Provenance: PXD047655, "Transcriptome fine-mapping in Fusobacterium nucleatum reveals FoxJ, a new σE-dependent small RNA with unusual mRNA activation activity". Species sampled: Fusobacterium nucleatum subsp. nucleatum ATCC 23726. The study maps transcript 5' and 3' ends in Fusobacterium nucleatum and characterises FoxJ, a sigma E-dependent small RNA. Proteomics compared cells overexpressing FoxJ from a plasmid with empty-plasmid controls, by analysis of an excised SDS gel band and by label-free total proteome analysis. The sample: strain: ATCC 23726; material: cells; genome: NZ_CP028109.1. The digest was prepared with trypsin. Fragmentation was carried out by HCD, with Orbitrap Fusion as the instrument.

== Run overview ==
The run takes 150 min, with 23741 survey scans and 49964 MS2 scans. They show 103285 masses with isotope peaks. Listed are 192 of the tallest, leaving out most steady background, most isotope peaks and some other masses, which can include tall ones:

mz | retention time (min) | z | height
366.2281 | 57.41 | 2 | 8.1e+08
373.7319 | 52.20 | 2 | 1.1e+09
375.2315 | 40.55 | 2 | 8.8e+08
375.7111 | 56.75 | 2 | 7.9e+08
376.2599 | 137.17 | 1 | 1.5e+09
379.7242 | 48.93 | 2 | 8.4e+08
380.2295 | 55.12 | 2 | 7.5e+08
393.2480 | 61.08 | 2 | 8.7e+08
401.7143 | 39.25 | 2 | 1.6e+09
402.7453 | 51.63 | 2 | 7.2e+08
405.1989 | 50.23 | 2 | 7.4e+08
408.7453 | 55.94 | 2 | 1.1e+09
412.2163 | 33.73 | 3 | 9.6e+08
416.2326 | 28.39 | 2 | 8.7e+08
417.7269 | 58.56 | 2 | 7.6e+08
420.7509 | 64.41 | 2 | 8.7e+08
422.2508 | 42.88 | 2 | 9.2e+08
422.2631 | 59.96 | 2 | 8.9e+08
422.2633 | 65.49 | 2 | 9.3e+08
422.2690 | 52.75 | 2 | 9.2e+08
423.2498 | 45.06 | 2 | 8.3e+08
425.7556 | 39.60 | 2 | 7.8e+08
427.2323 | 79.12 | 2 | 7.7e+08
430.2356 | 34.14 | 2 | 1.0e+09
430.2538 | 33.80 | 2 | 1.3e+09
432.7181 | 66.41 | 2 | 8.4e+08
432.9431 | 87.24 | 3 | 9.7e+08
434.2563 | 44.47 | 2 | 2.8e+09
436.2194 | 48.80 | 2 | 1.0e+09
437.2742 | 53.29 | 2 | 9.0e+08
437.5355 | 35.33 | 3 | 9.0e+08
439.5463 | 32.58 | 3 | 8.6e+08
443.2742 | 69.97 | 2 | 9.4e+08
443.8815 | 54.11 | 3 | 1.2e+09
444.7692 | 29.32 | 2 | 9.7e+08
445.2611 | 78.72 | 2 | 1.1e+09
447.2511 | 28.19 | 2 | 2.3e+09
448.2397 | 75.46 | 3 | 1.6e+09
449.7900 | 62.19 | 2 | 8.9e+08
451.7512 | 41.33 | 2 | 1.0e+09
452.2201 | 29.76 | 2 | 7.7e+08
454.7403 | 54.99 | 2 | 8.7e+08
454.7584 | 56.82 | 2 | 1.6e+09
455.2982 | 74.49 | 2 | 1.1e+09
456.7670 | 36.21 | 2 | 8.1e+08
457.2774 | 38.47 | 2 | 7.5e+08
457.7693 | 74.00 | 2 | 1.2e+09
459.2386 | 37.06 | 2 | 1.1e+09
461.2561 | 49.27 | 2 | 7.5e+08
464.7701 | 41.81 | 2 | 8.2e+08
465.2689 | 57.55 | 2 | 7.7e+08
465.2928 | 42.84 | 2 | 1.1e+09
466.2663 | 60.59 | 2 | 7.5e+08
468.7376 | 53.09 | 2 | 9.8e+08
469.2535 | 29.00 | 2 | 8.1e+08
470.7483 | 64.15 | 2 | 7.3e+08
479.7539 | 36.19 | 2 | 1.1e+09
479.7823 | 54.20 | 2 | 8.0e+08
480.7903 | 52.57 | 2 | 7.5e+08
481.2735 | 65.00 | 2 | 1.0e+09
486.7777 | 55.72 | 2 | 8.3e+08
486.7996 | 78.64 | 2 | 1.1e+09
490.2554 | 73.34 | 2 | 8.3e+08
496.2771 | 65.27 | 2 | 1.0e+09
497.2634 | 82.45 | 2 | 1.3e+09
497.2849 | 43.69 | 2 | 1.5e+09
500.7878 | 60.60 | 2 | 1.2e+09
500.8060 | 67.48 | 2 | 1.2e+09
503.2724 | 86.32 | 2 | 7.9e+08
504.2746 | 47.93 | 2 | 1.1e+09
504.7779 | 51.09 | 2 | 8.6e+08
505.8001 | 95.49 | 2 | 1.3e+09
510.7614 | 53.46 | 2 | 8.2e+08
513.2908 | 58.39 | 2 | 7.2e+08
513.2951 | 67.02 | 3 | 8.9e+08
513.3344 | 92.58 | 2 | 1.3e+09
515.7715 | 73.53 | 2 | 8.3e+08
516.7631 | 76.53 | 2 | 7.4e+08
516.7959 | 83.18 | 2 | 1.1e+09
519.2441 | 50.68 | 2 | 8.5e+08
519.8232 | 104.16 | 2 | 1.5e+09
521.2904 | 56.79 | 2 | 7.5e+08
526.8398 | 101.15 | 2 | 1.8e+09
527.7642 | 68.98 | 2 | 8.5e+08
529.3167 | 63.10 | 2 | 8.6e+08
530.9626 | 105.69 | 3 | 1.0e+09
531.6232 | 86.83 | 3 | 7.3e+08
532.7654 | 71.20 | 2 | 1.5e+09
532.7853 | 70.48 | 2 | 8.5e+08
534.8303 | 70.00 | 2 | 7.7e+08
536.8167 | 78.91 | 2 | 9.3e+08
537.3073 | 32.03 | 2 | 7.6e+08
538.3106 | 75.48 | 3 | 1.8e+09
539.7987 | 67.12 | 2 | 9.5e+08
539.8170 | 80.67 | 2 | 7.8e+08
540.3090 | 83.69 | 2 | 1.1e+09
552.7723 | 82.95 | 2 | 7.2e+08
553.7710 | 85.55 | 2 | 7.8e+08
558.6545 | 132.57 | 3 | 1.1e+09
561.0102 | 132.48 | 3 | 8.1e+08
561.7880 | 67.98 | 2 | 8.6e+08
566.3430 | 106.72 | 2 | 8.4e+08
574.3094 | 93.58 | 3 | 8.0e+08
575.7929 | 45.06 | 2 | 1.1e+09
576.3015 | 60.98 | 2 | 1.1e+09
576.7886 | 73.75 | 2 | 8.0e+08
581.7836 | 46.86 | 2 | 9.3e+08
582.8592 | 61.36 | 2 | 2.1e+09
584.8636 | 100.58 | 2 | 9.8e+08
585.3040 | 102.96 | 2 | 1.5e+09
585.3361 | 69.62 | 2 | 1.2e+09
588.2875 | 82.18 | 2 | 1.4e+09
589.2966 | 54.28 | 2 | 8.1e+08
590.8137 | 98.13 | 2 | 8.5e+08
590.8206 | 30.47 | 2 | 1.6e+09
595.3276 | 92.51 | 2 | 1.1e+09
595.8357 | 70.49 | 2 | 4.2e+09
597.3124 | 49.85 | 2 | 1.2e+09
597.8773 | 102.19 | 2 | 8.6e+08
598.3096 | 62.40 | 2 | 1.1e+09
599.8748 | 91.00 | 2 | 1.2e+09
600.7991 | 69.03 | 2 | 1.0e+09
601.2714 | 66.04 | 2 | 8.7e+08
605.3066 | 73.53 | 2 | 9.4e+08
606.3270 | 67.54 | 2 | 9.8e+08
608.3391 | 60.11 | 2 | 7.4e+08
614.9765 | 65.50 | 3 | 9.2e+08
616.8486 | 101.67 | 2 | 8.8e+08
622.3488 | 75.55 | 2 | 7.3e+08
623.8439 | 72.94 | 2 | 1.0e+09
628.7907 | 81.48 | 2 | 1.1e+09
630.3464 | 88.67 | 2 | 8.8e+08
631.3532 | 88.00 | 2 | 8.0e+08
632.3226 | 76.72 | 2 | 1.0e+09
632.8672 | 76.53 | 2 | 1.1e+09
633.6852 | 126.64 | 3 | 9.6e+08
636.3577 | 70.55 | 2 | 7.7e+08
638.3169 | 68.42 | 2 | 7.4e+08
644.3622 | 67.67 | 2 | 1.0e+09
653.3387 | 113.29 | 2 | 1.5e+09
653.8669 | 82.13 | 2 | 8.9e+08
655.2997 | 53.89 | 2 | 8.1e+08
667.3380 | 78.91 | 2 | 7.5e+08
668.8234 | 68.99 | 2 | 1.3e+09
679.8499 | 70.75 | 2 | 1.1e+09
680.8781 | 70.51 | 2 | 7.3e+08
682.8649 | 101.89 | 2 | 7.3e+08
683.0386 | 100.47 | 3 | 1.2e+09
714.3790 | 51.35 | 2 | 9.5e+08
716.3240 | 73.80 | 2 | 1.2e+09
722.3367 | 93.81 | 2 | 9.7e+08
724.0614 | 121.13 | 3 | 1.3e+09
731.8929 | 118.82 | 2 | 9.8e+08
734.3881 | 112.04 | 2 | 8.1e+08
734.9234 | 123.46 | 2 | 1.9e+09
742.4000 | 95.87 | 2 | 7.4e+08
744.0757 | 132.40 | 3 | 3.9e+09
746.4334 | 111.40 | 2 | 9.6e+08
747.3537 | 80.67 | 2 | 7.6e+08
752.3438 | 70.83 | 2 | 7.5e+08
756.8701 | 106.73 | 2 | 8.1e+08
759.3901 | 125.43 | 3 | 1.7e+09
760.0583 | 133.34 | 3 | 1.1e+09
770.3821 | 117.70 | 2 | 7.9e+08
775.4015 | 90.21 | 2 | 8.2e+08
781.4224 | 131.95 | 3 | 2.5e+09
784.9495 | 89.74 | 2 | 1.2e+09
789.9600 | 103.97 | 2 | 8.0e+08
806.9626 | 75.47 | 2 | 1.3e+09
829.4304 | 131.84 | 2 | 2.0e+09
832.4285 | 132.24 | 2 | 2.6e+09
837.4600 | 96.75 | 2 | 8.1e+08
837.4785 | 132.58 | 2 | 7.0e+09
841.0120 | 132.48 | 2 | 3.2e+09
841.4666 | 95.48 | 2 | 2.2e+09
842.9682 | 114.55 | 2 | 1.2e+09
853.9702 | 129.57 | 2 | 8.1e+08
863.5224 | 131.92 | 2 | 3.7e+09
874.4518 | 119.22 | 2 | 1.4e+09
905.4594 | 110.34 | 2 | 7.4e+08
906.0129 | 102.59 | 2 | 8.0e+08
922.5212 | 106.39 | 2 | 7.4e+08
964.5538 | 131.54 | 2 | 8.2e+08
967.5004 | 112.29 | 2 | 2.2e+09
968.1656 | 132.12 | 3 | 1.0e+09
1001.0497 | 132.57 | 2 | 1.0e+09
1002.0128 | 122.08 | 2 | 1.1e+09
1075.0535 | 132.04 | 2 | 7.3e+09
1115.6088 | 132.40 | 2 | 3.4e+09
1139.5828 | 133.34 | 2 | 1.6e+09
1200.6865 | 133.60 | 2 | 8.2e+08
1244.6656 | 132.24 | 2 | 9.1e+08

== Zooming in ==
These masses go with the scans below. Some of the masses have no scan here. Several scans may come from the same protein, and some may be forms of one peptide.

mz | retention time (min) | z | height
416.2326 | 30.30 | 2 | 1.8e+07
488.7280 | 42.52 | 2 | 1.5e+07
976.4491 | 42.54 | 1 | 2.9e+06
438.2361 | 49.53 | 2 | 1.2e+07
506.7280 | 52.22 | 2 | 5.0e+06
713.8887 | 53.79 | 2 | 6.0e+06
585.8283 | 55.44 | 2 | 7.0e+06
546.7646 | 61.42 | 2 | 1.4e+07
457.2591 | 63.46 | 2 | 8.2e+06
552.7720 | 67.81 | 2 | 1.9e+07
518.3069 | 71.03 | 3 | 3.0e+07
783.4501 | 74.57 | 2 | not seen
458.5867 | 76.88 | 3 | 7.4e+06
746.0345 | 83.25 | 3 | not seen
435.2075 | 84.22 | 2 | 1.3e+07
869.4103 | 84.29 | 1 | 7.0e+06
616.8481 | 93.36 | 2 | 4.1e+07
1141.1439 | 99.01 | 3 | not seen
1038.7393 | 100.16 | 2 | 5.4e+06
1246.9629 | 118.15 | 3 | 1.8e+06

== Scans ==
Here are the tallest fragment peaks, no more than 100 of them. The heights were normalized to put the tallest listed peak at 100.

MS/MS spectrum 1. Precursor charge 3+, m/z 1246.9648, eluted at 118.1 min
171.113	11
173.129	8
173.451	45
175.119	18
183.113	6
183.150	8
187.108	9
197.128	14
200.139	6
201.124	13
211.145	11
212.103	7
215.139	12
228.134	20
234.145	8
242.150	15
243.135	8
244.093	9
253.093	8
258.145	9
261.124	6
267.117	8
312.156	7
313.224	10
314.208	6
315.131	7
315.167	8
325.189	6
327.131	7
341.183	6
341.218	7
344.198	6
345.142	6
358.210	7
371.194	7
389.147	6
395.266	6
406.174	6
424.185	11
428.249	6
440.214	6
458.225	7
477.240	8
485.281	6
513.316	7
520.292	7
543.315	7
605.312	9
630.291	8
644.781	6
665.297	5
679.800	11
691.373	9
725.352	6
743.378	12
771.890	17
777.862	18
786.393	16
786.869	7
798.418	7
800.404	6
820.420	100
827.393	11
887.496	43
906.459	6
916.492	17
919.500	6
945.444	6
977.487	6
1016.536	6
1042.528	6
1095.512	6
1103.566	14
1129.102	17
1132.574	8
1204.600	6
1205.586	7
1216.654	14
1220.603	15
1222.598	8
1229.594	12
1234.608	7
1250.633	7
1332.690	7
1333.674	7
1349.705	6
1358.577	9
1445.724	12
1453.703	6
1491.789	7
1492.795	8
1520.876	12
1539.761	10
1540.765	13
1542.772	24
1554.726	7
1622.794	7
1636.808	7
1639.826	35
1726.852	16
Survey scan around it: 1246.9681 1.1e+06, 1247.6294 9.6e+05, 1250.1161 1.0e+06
Fragment assignments: 175.12 = y1 | 691.37 = y6 | 887.50 = y8 | 1016.54 = y9 | 1103.57 = y10 | 1216.65 = y11 | 1445.72 = y14 | 1542.77 = y15 | 771.89 = y15^2 | 1639.83 = y16 | 820.42 = y16^2 | 1726.85 = y17 | 977.49 = y20^2 | 242.15 = b3 | 341.22 = b4 | 630.29 = b6 | 743.38 = b7 | 800.40 = b8 | 1358.58 = b14 | 1622.79 = y16-NH3 | 1554.73 = b16-H2O | 313.22 = a4 | 212.10 = int PGG | 228.13 = int GAV | 258.15 = int AVS | 314.21 = int LTV | 315.17 = int VSQ | 327.13 = int PGGD | 371.19 = int EGAL | 389.15 = int VEC(cam) | 424.19 = int PPGGD | 440.21 = int PGGDI
What it could be:
1. AGLVEC(cam)LGN(deam)GEEGALTVIGAVSPPGGDISEPVSQSTLR picked at isotope +1, 85%
2. another sequence or form, 15%
Source protein: V-type ATP synthase alpha chain (ntpA, D5RFM7)

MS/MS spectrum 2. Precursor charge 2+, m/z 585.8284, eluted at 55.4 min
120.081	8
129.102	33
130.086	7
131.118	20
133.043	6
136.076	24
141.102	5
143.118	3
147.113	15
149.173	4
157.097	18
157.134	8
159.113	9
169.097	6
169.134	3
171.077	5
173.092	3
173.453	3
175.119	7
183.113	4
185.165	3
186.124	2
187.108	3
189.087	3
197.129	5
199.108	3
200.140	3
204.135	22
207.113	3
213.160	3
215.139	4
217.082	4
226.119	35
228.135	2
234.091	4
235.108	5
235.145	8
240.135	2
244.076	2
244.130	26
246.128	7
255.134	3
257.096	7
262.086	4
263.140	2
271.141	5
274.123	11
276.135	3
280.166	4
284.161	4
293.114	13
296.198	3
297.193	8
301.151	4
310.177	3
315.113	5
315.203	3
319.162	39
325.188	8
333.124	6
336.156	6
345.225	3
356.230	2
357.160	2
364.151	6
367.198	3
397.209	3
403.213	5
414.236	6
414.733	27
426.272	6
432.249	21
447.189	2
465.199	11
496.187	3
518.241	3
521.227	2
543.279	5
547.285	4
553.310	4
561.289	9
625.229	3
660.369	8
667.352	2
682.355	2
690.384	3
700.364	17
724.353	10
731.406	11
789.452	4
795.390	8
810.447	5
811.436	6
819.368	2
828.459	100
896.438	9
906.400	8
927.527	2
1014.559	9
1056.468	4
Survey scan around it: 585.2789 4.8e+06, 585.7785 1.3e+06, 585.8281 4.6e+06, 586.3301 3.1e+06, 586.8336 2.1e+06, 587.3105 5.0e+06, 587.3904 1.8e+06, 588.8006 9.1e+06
Fragment assignments: 147.11 = y1 | 547.29 = y4 | 660.37 = y5 | 731.41 = y6 | 828.46 = y7 | 414.73 = y7^2 | 927.53 = y8 | 1014.56 = y9 | 157.10 = b2 | 244.13 = b3 | 130.09 = y1-NH3 | 810.45 = y7-H2O | 811.44 = y7-NH3 | 226.12 = b3-H2O | 325.19 = b4-H2O | 129.10 = a2 | 141.10 = int PA-CO | 159.11 = int VS-CO | 169.10 = int PA | 169.13 = int VP-CO | 187.11 = int VS | 197.13 = int VP | 284.16 = int SVP | 397.21 = int PALD | 553.31 = int PALDR | 682.36 = int PALDRE
What it could be:
1. GVSVPALDREK, 99%
Source protein: V-type ATP synthase alpha chain (ntpA, D5RFM7)
Probably mixed in: IC(cam)TAYEIDGK [z=2] - 204.14 = y2 | 274.12 = b2 | 319.16 = y3 | 432.25 = y4 | 561.29 = y5 | 724.35 = y6 | 795.39 = y7 | 896.44 = y8 | 1056.47 = y9

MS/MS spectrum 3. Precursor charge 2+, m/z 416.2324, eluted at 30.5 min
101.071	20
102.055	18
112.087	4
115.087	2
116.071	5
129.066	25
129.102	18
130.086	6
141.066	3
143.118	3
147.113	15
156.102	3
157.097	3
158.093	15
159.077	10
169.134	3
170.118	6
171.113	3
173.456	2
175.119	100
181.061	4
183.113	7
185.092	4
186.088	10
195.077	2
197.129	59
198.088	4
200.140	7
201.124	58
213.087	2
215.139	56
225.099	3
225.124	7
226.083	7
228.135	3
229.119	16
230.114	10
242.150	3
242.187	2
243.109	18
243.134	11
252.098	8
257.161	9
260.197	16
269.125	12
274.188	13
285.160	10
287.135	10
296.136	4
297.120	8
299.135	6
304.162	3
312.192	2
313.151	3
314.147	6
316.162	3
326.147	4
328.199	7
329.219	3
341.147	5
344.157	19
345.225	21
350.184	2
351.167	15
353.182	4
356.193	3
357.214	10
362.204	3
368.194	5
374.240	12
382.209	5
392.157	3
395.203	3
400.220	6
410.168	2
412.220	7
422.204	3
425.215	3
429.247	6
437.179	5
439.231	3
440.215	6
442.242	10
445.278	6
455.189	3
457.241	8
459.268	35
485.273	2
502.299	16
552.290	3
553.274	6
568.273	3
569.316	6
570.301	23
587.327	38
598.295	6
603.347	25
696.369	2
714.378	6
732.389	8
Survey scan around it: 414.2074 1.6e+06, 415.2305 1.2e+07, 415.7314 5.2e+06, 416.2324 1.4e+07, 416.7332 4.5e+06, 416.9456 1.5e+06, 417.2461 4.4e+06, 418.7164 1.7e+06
Fragment assignments: 147.11 = y1 | 260.20 = y2 | 374.24 = y3 | 445.28 = y4 | 502.30 = y5 | 603.35 = y6 | 732.39 = y7 | 229.12 = b2 | 129.10 = y1-H2O | 130.09 = y1-NH3 | 242.19 = y2-H2O | 357.21 = y3-NH3 | 485.27 = y5-NH3 | 714.38 = y7-H2O | 440.22 = b5-H2O | 201.12 = a2 | 102.06 = imm(E)
What it could be:
1. VETGANLK, 99%
Source protein: UDP-N-acetylenolpyruvoylglucosamine reductase (murB, Q8RDQ3)

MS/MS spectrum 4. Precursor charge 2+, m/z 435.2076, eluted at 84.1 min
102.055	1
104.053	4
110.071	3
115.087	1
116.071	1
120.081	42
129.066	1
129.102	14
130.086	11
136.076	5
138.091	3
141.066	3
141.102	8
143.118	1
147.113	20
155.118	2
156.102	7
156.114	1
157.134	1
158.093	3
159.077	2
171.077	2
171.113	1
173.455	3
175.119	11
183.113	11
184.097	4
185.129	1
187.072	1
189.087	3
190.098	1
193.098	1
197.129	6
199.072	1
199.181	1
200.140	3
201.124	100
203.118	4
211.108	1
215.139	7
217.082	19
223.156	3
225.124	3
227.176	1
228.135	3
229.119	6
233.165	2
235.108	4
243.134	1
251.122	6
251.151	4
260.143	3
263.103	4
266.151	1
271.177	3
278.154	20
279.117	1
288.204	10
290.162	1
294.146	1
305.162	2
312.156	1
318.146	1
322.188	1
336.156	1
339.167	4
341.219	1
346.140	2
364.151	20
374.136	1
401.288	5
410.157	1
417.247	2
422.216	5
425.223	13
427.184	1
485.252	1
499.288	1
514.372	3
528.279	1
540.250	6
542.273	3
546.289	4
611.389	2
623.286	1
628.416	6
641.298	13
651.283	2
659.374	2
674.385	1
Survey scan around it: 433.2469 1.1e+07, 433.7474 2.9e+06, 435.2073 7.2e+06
Fragment assignments: 147.11 = y1 | 278.15 = y2 | 425.22 = y3 | 540.25 = y4 | 641.30 = y5 | 229.12 = b2 | 129.10 = y1-H2O | 130.09 = y1-NH3 | 260.14 = y2-H2O | 623.29 = y5-H2O | 211.11 = b2-H2O | 312.16 = b3-H2O | 427.18 = b4-H2O | 201.12 = a2 | 189.09 = int TD-CO | 197.13 = int LT-H2O | 199.07 = int TD-H2O | 215.14 = int LT | 217.08 = int TD | 235.11 = int DF-CO | 251.12 = int FM-CO | 263.10 = int DF | 279.12 = int FM | 346.14 = int TDF-H2O | 364.15 = int TDF | 104.05 = imm(M) | 120.08 = imm(F)
What it could be:
1. DLTDFMK, 85%
2. another sequence or form, 15%
Source protein: UDP-N-acetylenolpyruvoylglucosamine reductase (murB, Q8RDQ3)

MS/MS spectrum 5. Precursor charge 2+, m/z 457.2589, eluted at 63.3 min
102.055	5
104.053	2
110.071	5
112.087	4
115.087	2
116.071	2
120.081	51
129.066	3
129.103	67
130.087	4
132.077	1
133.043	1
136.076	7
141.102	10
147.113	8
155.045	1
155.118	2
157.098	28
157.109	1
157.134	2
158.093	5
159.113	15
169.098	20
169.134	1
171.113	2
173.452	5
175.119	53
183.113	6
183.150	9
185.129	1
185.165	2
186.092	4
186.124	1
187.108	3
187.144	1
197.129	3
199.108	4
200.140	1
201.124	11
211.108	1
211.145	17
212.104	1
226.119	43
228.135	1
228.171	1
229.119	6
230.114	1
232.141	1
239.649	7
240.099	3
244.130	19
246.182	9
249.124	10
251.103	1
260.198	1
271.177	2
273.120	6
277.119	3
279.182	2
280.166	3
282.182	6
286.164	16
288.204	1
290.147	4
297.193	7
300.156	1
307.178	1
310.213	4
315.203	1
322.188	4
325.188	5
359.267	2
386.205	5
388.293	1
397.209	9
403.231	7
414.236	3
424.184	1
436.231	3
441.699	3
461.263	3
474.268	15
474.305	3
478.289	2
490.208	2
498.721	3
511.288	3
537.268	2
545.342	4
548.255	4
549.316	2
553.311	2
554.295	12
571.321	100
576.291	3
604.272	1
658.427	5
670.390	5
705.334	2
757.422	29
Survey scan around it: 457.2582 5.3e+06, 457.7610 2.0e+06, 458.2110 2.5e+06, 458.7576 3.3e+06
Relative to scan 2, this peptide measures about 257.14 Da lighter. Recurring here: scan 2's b2 and b3. Shifted by that mass, divided by the ion's charge: that scan's y4 to 290.15 (y2 here), y5 to 403.23 (y3 here), y6 to 474.27 (y4 here), y7 to 571.32 (y5 here), y7^2 to 286.16 (y5^2 here).
Fragment assignments: 175.12 = y1 | 290.15 = y2 | 403.23 = y3 | 474.27 = y4 | 571.32 = y5 | 286.16 = y5^2 | 670.39 = y6 | 757.42 = y7 | 157.10 = b2 | 244.13 = b3 | 511.29 = b6 | 157.11 = y1-H2O | 158.09 = y1-NH3 | 273.12 = y2-NH3 | 386.21 = y3-NH3 | 553.31 = y5-H2O | 554.30 = y5-NH3 | 226.12 = b3-H2O | 325.19 = b4-H2O | 129.10 = a2 | 141.10 = int PA-CO | 157.13 = int AL-CO | 159.11 = int VS-CO | 169.10 = int PA | 169.13 = int VP-CO | 185.13 = int AL | 187.11 = int VS | 197.13 = int VP | 201.12 = int LD-CO | 229.12 = int LD | 282.18 = int PAL | 300.16 = int ALD | 397.21 = int PALD | 112.09 = imm(R-NH3)
What it could be:
1. GVSVPALDR, 99%
Source protein: V-type ATP synthase alpha chain (ntpA, D5RFM7)

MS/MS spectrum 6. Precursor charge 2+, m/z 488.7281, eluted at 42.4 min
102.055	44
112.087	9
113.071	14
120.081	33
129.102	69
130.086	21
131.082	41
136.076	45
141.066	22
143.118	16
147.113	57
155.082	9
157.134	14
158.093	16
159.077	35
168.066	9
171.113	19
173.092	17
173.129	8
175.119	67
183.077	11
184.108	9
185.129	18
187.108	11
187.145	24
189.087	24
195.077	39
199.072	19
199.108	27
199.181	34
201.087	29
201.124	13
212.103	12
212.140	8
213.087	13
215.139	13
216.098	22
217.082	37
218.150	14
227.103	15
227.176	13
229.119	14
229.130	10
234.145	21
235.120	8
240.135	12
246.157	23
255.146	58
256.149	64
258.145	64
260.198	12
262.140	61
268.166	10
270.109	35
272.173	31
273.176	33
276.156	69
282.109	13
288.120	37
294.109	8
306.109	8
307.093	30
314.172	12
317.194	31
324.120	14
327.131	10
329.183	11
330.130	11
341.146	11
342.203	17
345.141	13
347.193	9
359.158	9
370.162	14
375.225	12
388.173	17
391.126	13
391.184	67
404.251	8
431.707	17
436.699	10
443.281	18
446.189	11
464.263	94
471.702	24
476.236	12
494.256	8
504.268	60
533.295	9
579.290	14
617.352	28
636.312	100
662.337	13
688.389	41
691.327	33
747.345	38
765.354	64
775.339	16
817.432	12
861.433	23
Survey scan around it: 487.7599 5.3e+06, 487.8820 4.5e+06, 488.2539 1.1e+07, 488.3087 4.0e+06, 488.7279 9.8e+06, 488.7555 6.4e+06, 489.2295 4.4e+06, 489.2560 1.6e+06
Fragment assignments: 175.12 = y1 | 246.16 = y2 | 317.19 = y3 | 464.26 = y4 | 579.29 = y5 | 636.31 = y6 | 765.35 = y7 | 431.71 = y8^2 | 212.10 = b2 | 341.15 = b3 | 158.09 = y1-NH3 | 229.13 = y2-NH3 | 747.35 = y7-H2O | 195.08 = b2-NH3 | 324.12 = b3-NH3 | 184.11 = a2 | 102.06 = imm(E) | 112.09 = imm(R-NH3) | 120.08 = imm(F)
What it could be:
1. NPEGDFAAR, 99%
Source protein: UDP-N-acetylenolpyruvoylglucosamine reductase (murB, Q8RDQ3)

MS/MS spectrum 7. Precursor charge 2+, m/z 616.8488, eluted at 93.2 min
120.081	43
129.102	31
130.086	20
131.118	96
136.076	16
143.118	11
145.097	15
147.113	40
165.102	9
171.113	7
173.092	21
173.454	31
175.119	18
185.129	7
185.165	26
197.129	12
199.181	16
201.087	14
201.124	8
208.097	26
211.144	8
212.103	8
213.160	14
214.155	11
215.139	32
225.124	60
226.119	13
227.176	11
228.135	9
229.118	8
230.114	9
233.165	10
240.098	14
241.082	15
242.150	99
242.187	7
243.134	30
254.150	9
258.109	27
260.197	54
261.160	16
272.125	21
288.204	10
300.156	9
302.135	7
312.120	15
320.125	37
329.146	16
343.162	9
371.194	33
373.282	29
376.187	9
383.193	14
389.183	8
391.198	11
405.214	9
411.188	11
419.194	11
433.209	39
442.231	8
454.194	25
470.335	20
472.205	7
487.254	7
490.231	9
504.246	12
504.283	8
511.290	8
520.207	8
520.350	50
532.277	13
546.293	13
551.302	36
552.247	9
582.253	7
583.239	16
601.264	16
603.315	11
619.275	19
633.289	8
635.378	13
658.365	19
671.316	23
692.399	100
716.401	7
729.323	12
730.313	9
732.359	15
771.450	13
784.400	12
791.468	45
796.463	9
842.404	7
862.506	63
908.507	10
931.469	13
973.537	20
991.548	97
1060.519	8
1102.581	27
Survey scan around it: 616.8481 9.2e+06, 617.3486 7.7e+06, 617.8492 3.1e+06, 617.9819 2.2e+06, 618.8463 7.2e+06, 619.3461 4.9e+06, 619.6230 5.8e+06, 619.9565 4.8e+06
Fragment assignments: 147.11 = y1 | 260.20 = y2 | 373.28 = y3 | 520.35 = y4 | 635.38 = y5 | 692.40 = y6 | 791.47 = y7 | 862.51 = y8 | 991.55 = y9 | 242.15 = b2 | 371.19 = b3 | 442.23 = b4 | 129.10 = y1-H2O | 130.09 = y1-NH3 | 242.19 = y2-H2O | 973.54 = y9-H2O | 1102.58 = y10-NH3 | 551.30 = y10-H2O^2 | 225.12 = b2-NH3 | 842.40 = b8-H2O | 214.16 = a2 | 143.12 = int AV-CO | 171.11 = int AV | 199.18 = int LL-CO | 201.09 = int EA | 227.18 = int LL | 228.14 = int AVG | 230.11 = int QE-CO | 233.17 = int FL-CO | 240.10 = int QE-H2O | 258.11 = int QE | 261.16 = int FL | 272.13 = int VGD | 300.16 = int EAV | 320.13 = int GDF | 329.15 = int QEA | 343.16 = int AVGD | 376.19 = int DFL | 419.19 = int VGDF | 433.21 = int GDFL | 120.08 = imm(F)
What it could be:
1. IQEAVGDFLLK, 99%
Source protein: V-type ATP synthase alpha chain (ntpA, D5RFM7)
Probably mixed in: TAEFIGEYFR [z=2] - 173.09 = b2 | 175.12 = y1 | 302.14 = b3 | 671.32 = y5 | 784.40 = y6 | 931.47 = y7 | 1060.52 = y8

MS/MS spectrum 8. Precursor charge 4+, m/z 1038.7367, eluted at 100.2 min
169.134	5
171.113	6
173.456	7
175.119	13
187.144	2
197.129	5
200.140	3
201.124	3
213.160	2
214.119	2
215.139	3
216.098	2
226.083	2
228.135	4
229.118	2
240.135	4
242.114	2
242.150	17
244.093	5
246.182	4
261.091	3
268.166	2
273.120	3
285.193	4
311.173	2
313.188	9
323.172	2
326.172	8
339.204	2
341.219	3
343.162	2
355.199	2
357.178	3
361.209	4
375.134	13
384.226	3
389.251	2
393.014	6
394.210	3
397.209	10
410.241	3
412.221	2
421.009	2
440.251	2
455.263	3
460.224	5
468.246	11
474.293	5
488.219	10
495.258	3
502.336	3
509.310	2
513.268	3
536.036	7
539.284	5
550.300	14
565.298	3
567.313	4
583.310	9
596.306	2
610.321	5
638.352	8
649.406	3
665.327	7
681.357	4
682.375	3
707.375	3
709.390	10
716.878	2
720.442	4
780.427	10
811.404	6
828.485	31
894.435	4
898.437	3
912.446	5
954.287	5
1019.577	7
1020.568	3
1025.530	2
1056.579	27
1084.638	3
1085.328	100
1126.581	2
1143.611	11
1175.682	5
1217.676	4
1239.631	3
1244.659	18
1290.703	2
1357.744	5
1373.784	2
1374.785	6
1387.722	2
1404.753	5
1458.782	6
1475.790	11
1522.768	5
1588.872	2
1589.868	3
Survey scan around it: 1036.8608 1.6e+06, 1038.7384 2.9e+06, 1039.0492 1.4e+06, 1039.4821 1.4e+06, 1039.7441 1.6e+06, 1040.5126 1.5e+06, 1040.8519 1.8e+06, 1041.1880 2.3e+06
Fragment assignments: none made
What it could be: none found

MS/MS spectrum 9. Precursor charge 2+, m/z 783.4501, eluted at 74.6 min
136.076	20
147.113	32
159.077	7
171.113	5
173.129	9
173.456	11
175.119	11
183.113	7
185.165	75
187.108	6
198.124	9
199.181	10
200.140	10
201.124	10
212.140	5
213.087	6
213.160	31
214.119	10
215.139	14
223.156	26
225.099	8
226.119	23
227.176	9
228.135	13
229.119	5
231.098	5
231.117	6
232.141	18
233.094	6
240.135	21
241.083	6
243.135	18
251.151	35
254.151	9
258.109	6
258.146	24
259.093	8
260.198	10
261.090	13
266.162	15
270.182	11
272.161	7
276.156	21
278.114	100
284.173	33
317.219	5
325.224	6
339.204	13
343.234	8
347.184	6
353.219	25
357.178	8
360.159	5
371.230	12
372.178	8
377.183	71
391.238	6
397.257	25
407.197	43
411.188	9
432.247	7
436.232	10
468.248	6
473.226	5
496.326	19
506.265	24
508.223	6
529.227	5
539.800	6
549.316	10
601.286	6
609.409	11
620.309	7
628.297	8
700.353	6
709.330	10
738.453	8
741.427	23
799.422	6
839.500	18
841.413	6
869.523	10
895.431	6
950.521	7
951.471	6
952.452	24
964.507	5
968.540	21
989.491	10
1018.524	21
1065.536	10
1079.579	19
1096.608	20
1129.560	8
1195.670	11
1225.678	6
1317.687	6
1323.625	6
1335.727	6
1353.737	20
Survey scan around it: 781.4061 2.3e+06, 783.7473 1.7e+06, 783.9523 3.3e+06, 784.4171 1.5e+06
Fragment assignments: 147.11 = y1 | 284.17 = y2 | 397.26 = y3 | 496.33 = y4 | 609.41 = y5 | 738.45 = y6 | 839.50 = y7 | 968.54 = y8 | 1096.61 = y9 | 1195.67 = y10 | 1353.74 = y12 | 213.16 = b2 | 270.18 = b3 | 371.23 = b4 | 266.16 = y2-H2O | 1079.58 = y9-NH3 | 539.80 = y9-H2O^2 | 1335.73 = y12-H2O | 353.22 = b4-H2O | 185.17 = a2 | 343.23 = a4 | 240.14 = int GTV-H2O | 254.15 = int IGT-H2O | 258.15 = int GTV | 272.16 = int IGT | 357.18 = int VQE | 473.23 = int ETEI
What it could be:
1. VIGTVQETEIVLHK, 99%
Source protein: V-type ATP synthase alpha chain (ntpA, D5RFM7)

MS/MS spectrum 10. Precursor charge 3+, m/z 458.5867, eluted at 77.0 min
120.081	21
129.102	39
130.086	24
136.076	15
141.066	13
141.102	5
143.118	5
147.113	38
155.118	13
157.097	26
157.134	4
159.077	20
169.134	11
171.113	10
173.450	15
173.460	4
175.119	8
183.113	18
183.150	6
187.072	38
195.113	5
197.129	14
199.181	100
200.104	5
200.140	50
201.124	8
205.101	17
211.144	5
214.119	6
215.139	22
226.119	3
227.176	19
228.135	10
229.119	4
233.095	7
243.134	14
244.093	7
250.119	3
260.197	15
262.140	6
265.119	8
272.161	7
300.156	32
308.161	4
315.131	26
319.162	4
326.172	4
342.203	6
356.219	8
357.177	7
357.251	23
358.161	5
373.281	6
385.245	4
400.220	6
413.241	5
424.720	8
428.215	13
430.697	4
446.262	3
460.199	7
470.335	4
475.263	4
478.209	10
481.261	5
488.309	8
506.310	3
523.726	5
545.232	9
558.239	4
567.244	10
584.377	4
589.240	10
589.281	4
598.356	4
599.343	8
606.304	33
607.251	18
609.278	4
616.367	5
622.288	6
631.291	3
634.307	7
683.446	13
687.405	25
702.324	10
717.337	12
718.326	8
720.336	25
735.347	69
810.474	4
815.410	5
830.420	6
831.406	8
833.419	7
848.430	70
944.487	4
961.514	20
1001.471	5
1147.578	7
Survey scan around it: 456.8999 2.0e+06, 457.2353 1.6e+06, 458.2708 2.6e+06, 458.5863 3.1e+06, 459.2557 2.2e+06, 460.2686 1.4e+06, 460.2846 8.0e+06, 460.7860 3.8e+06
Fragment assignments: 147.11 = y1 | 262.14 = y2 | 319.16 = y3 | 475.26 = y4 | 606.30 = y5 | 735.35 = y6 | 848.43 = y7 | 424.72 = y7^2 | 961.51 = y8 | 481.26 = y8^2 | 1147.58 = y10 | 227.18 = b2 | 413.24 = b4 | 129.10 = y1-H2O | 130.09 = y1-NH3 | 589.28 = y5-NH3 | 717.34 = y6-H2O | 718.33 = y6-NH3 | 830.42 = y7-H2O | 831.41 = y7-NH3 | 944.49 = y8-NH3 | 199.18 = a2 | 385.25 = a4 | 300.16 = int IGE | 356.22 = int EII | 460.20 = int MRGD
What it could be:
1. LIGEIIEMRGDK, 99%
Source protein: V-type ATP synthase alpha chain (ntpA, D5RFM7)

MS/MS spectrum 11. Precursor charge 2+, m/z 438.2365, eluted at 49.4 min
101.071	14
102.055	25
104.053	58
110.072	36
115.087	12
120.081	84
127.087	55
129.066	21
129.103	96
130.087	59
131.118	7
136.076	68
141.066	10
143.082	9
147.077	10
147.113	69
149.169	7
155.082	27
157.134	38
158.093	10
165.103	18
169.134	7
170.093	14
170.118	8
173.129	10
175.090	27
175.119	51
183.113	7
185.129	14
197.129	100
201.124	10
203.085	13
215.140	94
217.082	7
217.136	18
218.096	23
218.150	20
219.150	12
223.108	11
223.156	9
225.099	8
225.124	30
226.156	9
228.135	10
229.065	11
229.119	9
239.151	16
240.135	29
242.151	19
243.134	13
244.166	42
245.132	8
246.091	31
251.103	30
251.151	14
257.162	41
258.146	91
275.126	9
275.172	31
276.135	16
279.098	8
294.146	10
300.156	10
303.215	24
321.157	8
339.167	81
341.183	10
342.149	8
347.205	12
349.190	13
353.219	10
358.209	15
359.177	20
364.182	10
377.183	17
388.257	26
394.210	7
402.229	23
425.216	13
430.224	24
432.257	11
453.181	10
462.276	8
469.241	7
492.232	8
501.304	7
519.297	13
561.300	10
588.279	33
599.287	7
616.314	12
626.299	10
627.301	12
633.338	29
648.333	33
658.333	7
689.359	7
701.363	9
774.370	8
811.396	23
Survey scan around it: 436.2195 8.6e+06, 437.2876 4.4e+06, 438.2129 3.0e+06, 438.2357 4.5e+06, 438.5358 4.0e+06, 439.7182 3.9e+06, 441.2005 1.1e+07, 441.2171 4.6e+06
Fragment assignments: 147.11 = y1 | 275.17 = y2 | 388.26 = y3 | 519.30 = y4 | 633.34 = y5 | 243.13 = b2 | 129.10 = y1-H2O | 130.09 = y1-NH3 | 257.16 = y2-H2O | 258.15 = y2-NH3 | 616.31 = y5-NH3 | 225.12 = b2-H2O | 339.17 = b3-H2O | 102.06 = a1 | 215.14 = a2 | 359.18 = int LNM | 101.07 = imm(Q) | 104.05 = imm(M)
What it could be:
1. ELNMIQK, 98%
Source protein: V-type ATP synthase alpha chain (ntpA, D5RFM7)

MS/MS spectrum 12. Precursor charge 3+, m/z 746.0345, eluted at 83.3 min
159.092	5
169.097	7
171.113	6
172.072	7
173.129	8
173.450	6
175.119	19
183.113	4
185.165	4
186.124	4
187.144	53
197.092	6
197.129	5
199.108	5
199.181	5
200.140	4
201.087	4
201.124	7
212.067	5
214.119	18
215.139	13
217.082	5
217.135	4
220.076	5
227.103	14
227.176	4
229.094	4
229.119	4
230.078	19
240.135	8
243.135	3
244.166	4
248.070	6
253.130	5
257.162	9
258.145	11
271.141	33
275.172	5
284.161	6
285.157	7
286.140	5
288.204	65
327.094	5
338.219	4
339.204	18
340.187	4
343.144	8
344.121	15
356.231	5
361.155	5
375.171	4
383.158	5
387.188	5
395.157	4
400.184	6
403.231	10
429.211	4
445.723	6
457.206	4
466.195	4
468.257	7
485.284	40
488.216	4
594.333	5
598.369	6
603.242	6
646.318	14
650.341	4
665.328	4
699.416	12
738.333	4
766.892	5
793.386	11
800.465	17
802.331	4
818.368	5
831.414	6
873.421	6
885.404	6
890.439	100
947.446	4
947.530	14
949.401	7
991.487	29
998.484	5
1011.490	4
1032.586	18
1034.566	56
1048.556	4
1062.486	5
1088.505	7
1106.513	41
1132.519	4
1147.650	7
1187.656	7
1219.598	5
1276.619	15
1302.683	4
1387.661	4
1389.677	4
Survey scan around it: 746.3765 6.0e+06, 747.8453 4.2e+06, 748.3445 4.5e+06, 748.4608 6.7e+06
Fragment assignments: 275.17 = y2 | 1187.66 = y10 | 594.33 = y10^2 | 1302.68 = y11 | 766.89 = y13^2 | 831.41 = y14^2 | 1011.49 = y17^2 | 215.14 = b2 | 375.17 = b3 | 257.16 = y2-H2O | 258.15 = y2-NH3 | 197.13 = b2-H2O | 793.39 = b14-H2O^2 | 187.14 = a2
What it could be:
1. TIC(cam)SIETEN(deam)GVRELNMIQK, 75%
2. another sequence or form, 25%
Source protein: V-type ATP synthase alpha chain (ntpA, D5RFM7), if the peptide is right

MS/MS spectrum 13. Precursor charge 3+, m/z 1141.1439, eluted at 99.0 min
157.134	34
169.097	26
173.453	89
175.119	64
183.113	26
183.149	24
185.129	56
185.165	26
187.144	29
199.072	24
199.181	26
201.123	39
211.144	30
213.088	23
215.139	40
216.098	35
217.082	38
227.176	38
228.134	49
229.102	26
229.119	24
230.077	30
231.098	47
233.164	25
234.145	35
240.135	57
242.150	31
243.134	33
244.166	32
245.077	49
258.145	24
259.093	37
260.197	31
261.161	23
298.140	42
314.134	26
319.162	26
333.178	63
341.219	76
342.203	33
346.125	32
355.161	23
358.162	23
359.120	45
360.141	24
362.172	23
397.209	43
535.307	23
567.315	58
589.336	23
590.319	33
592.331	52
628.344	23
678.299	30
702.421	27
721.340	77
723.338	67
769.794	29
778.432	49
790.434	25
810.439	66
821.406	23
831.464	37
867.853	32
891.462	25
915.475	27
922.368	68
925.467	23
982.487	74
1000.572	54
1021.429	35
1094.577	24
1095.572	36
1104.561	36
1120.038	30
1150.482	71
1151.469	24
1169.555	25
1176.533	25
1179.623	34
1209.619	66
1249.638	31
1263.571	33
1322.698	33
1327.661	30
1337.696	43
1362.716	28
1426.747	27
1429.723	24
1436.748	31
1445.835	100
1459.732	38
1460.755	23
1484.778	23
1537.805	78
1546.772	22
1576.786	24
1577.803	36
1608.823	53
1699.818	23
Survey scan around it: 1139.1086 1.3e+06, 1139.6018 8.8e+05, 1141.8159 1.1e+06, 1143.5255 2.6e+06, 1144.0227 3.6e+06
Fragment assignments: 333.18 = y3 | 678.30 = y6 | 1021.43 = y9 | 1150.48 = y10 | 1263.57 = y11 | 922.37 = b8 | 769.79 = b13^2 | 867.85 = b15-H2O^2
What it could be:
1. FGSEEEKDENEDELTEEFIEVDESEEKGE picked at isotope +1, 90%
Source protein: CDP-diacylglycerol--serine O-phosphatidyltransferase (pssA, D5RA33)

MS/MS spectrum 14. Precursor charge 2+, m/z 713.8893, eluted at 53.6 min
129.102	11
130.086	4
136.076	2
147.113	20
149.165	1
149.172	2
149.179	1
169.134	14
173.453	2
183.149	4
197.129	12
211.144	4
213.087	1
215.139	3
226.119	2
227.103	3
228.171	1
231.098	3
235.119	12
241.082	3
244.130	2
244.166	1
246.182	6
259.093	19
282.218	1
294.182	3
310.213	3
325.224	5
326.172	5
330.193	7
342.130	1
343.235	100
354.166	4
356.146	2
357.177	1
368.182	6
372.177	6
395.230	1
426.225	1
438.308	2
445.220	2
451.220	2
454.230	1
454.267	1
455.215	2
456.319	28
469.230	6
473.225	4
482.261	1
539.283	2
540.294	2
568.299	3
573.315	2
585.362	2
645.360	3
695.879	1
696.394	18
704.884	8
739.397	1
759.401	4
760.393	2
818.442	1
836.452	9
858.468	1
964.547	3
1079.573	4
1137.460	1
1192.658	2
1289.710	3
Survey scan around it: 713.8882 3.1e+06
Fragment assignments: 147.11 = y1 | 294.18 = y2 | 395.23 = y3 | 482.26 = y4 | 539.28 = y5 | 739.40 = y7 | 836.45 = y8 | 964.55 = y9 | 1079.57 = y10 | 540.29 = y10^2 | 1192.66 = y11 | 1289.71 = y12 | 645.36 = y12^2 | 235.12 = b2 | 129.10 = y1-H2O | 130.09 = y1-NH3 | 818.44 = y8-H2O | 330.19 = b3-H2O | 445.22 = b4-H2O | 573.32 = b5-H2O | 704.88 = p-H2O^2 | 326.17 = int PLD | 454.27 = int PLDK
What it could be:
1. HPLDKPSLGSTFK, 99%
Source protein: UDP-N-acetylenolpyruvoylglucosamine reductase (murB, Q8RDQ3)

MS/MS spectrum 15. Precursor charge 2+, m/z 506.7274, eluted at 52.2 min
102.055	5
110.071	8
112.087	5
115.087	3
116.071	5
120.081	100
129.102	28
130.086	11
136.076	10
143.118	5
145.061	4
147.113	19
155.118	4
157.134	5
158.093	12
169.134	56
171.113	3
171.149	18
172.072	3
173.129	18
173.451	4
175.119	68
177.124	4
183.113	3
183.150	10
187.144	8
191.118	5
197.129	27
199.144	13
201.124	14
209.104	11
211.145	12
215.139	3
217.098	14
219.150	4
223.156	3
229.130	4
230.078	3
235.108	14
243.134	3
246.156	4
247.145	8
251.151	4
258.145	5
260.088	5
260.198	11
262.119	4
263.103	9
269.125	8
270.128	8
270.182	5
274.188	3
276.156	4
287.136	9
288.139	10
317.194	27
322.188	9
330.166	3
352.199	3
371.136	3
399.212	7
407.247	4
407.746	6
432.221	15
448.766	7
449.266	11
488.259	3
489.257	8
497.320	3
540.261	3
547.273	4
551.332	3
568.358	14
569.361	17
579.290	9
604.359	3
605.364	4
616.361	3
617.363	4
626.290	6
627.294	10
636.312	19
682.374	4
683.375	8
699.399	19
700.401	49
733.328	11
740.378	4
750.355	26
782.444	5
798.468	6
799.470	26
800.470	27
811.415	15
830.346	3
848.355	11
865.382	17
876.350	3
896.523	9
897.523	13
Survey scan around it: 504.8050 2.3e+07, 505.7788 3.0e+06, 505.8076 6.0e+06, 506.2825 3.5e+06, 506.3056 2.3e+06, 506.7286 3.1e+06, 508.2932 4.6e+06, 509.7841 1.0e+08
Fragment assignments: 175.12 = y1 | 246.16 = y2 | 317.19 = y3 | 432.22 = y4 | 579.29 = y5 | 636.31 = y6 | 750.36 = y7 | 865.38 = y8 | 263.10 = b2 | 158.09 = y1-NH3 | 229.13 = y2-NH3 | 733.33 = y7-NH3 | 848.36 = y8-NH3 | 235.11 = a2 | 112.09 = imm(R-NH3) | 120.08 = imm(F)
What it could be:
1. FDNGFDAAR, 99%
Source protein: UDP-N-acetylenolpyruvoylglucosamine reductase (murB, Q8RDQ3)

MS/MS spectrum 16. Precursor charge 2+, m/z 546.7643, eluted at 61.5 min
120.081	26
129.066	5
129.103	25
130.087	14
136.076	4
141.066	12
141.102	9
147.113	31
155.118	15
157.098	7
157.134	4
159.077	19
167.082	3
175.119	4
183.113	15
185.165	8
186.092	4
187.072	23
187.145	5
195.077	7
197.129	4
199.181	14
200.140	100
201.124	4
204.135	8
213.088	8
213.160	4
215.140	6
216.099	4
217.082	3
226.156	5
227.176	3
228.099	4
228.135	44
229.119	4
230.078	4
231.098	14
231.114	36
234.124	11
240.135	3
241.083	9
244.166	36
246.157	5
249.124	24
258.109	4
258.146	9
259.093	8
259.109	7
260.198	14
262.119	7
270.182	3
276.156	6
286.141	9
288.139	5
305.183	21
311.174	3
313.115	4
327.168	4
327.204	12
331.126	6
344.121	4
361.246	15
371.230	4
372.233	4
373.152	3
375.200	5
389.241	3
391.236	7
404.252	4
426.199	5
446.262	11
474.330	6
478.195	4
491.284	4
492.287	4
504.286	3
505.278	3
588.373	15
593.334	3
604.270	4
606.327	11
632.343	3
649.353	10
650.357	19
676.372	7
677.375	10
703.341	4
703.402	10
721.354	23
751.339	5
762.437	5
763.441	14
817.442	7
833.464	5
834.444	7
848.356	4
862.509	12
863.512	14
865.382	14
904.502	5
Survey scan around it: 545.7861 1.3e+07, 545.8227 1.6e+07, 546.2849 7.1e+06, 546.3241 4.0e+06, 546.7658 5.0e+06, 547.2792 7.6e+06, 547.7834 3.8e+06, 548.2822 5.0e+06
Fragment assignments: 147.11 = y1 | 244.17 = y2 | 391.24 = y3 | 505.28 = y4 | 606.33 = y5 | 721.35 = y6 | 834.44 = y7 | 259.09 = b2 | 129.10 = y1-H2O | 130.09 = y1-NH3 | 226.16 = y2-H2O | 703.34 = y6-H2O | 241.08 = b2-H2O | 231.10 = a2 | 120.08 = imm(F)
What it could be:
1. EEIDTNFPK, 99%
Source protein: V-type ATP synthase alpha chain (ntpA, D5RFM7)

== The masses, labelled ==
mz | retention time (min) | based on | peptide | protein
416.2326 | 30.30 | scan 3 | VETGANLK | murB
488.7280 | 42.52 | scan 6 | NPEGDFAAR | murB
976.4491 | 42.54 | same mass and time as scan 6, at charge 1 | NPEGDFAAR | murB
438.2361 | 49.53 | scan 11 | ELNMIQK | ntpA
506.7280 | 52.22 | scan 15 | FDNGFDAAR | murB
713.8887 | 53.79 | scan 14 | HPLDKPSLGSTFK | murB
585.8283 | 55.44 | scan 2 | GVSVPALDREK | ntpA
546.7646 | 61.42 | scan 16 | EEIDTNFPK | ntpA
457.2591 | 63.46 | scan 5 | GVSVPALDR | ntpA
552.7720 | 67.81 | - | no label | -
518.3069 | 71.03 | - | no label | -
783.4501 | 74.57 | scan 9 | VIGTVQETEIVLHK | ntpA
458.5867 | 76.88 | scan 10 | LIGEIIEMRGDK | ntpA
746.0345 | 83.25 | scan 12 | TIC(cam)SIETEN(deam)GVRELNMIQK (uncertain) | ntpA, if the peptide is right
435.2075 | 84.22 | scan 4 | DLTDFMK | murB
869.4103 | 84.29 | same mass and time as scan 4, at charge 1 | DLTDFMK | murB
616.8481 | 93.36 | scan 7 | IQEAVGDFLLK | ntpA
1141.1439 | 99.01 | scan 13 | FGSEEEKDENEDELTEEFIEVDESEEKGE picked at isotope +1 | pssA
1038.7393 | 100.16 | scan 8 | no label | -
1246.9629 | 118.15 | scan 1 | AGLVEC(cam)LGN(deam)GEEGALTVIGAVSPPGGDISEPVSQSTLR picked at isotope +1 | ntpA

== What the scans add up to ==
- Scans 1, 2, 5, 7, 9, 10, 11 and 16: 8 peptides of V-type ATP synthase alpha chain (ntpA, D5RFM7). These scans cover residues 35-46, 94-115, 134-147, 183-189, 368-405 and 445-453 of its 589 residues. Scan 12 may belong here too.
- Scans 3, 4, 6, 14 and 15: 5 peptides of UDP-N-acetylenolpyruvoylglucosamine reductase (murB, Q8RDQ3). These scans cover residues 84-98, 177-185 and 197-218 of its 281 residues.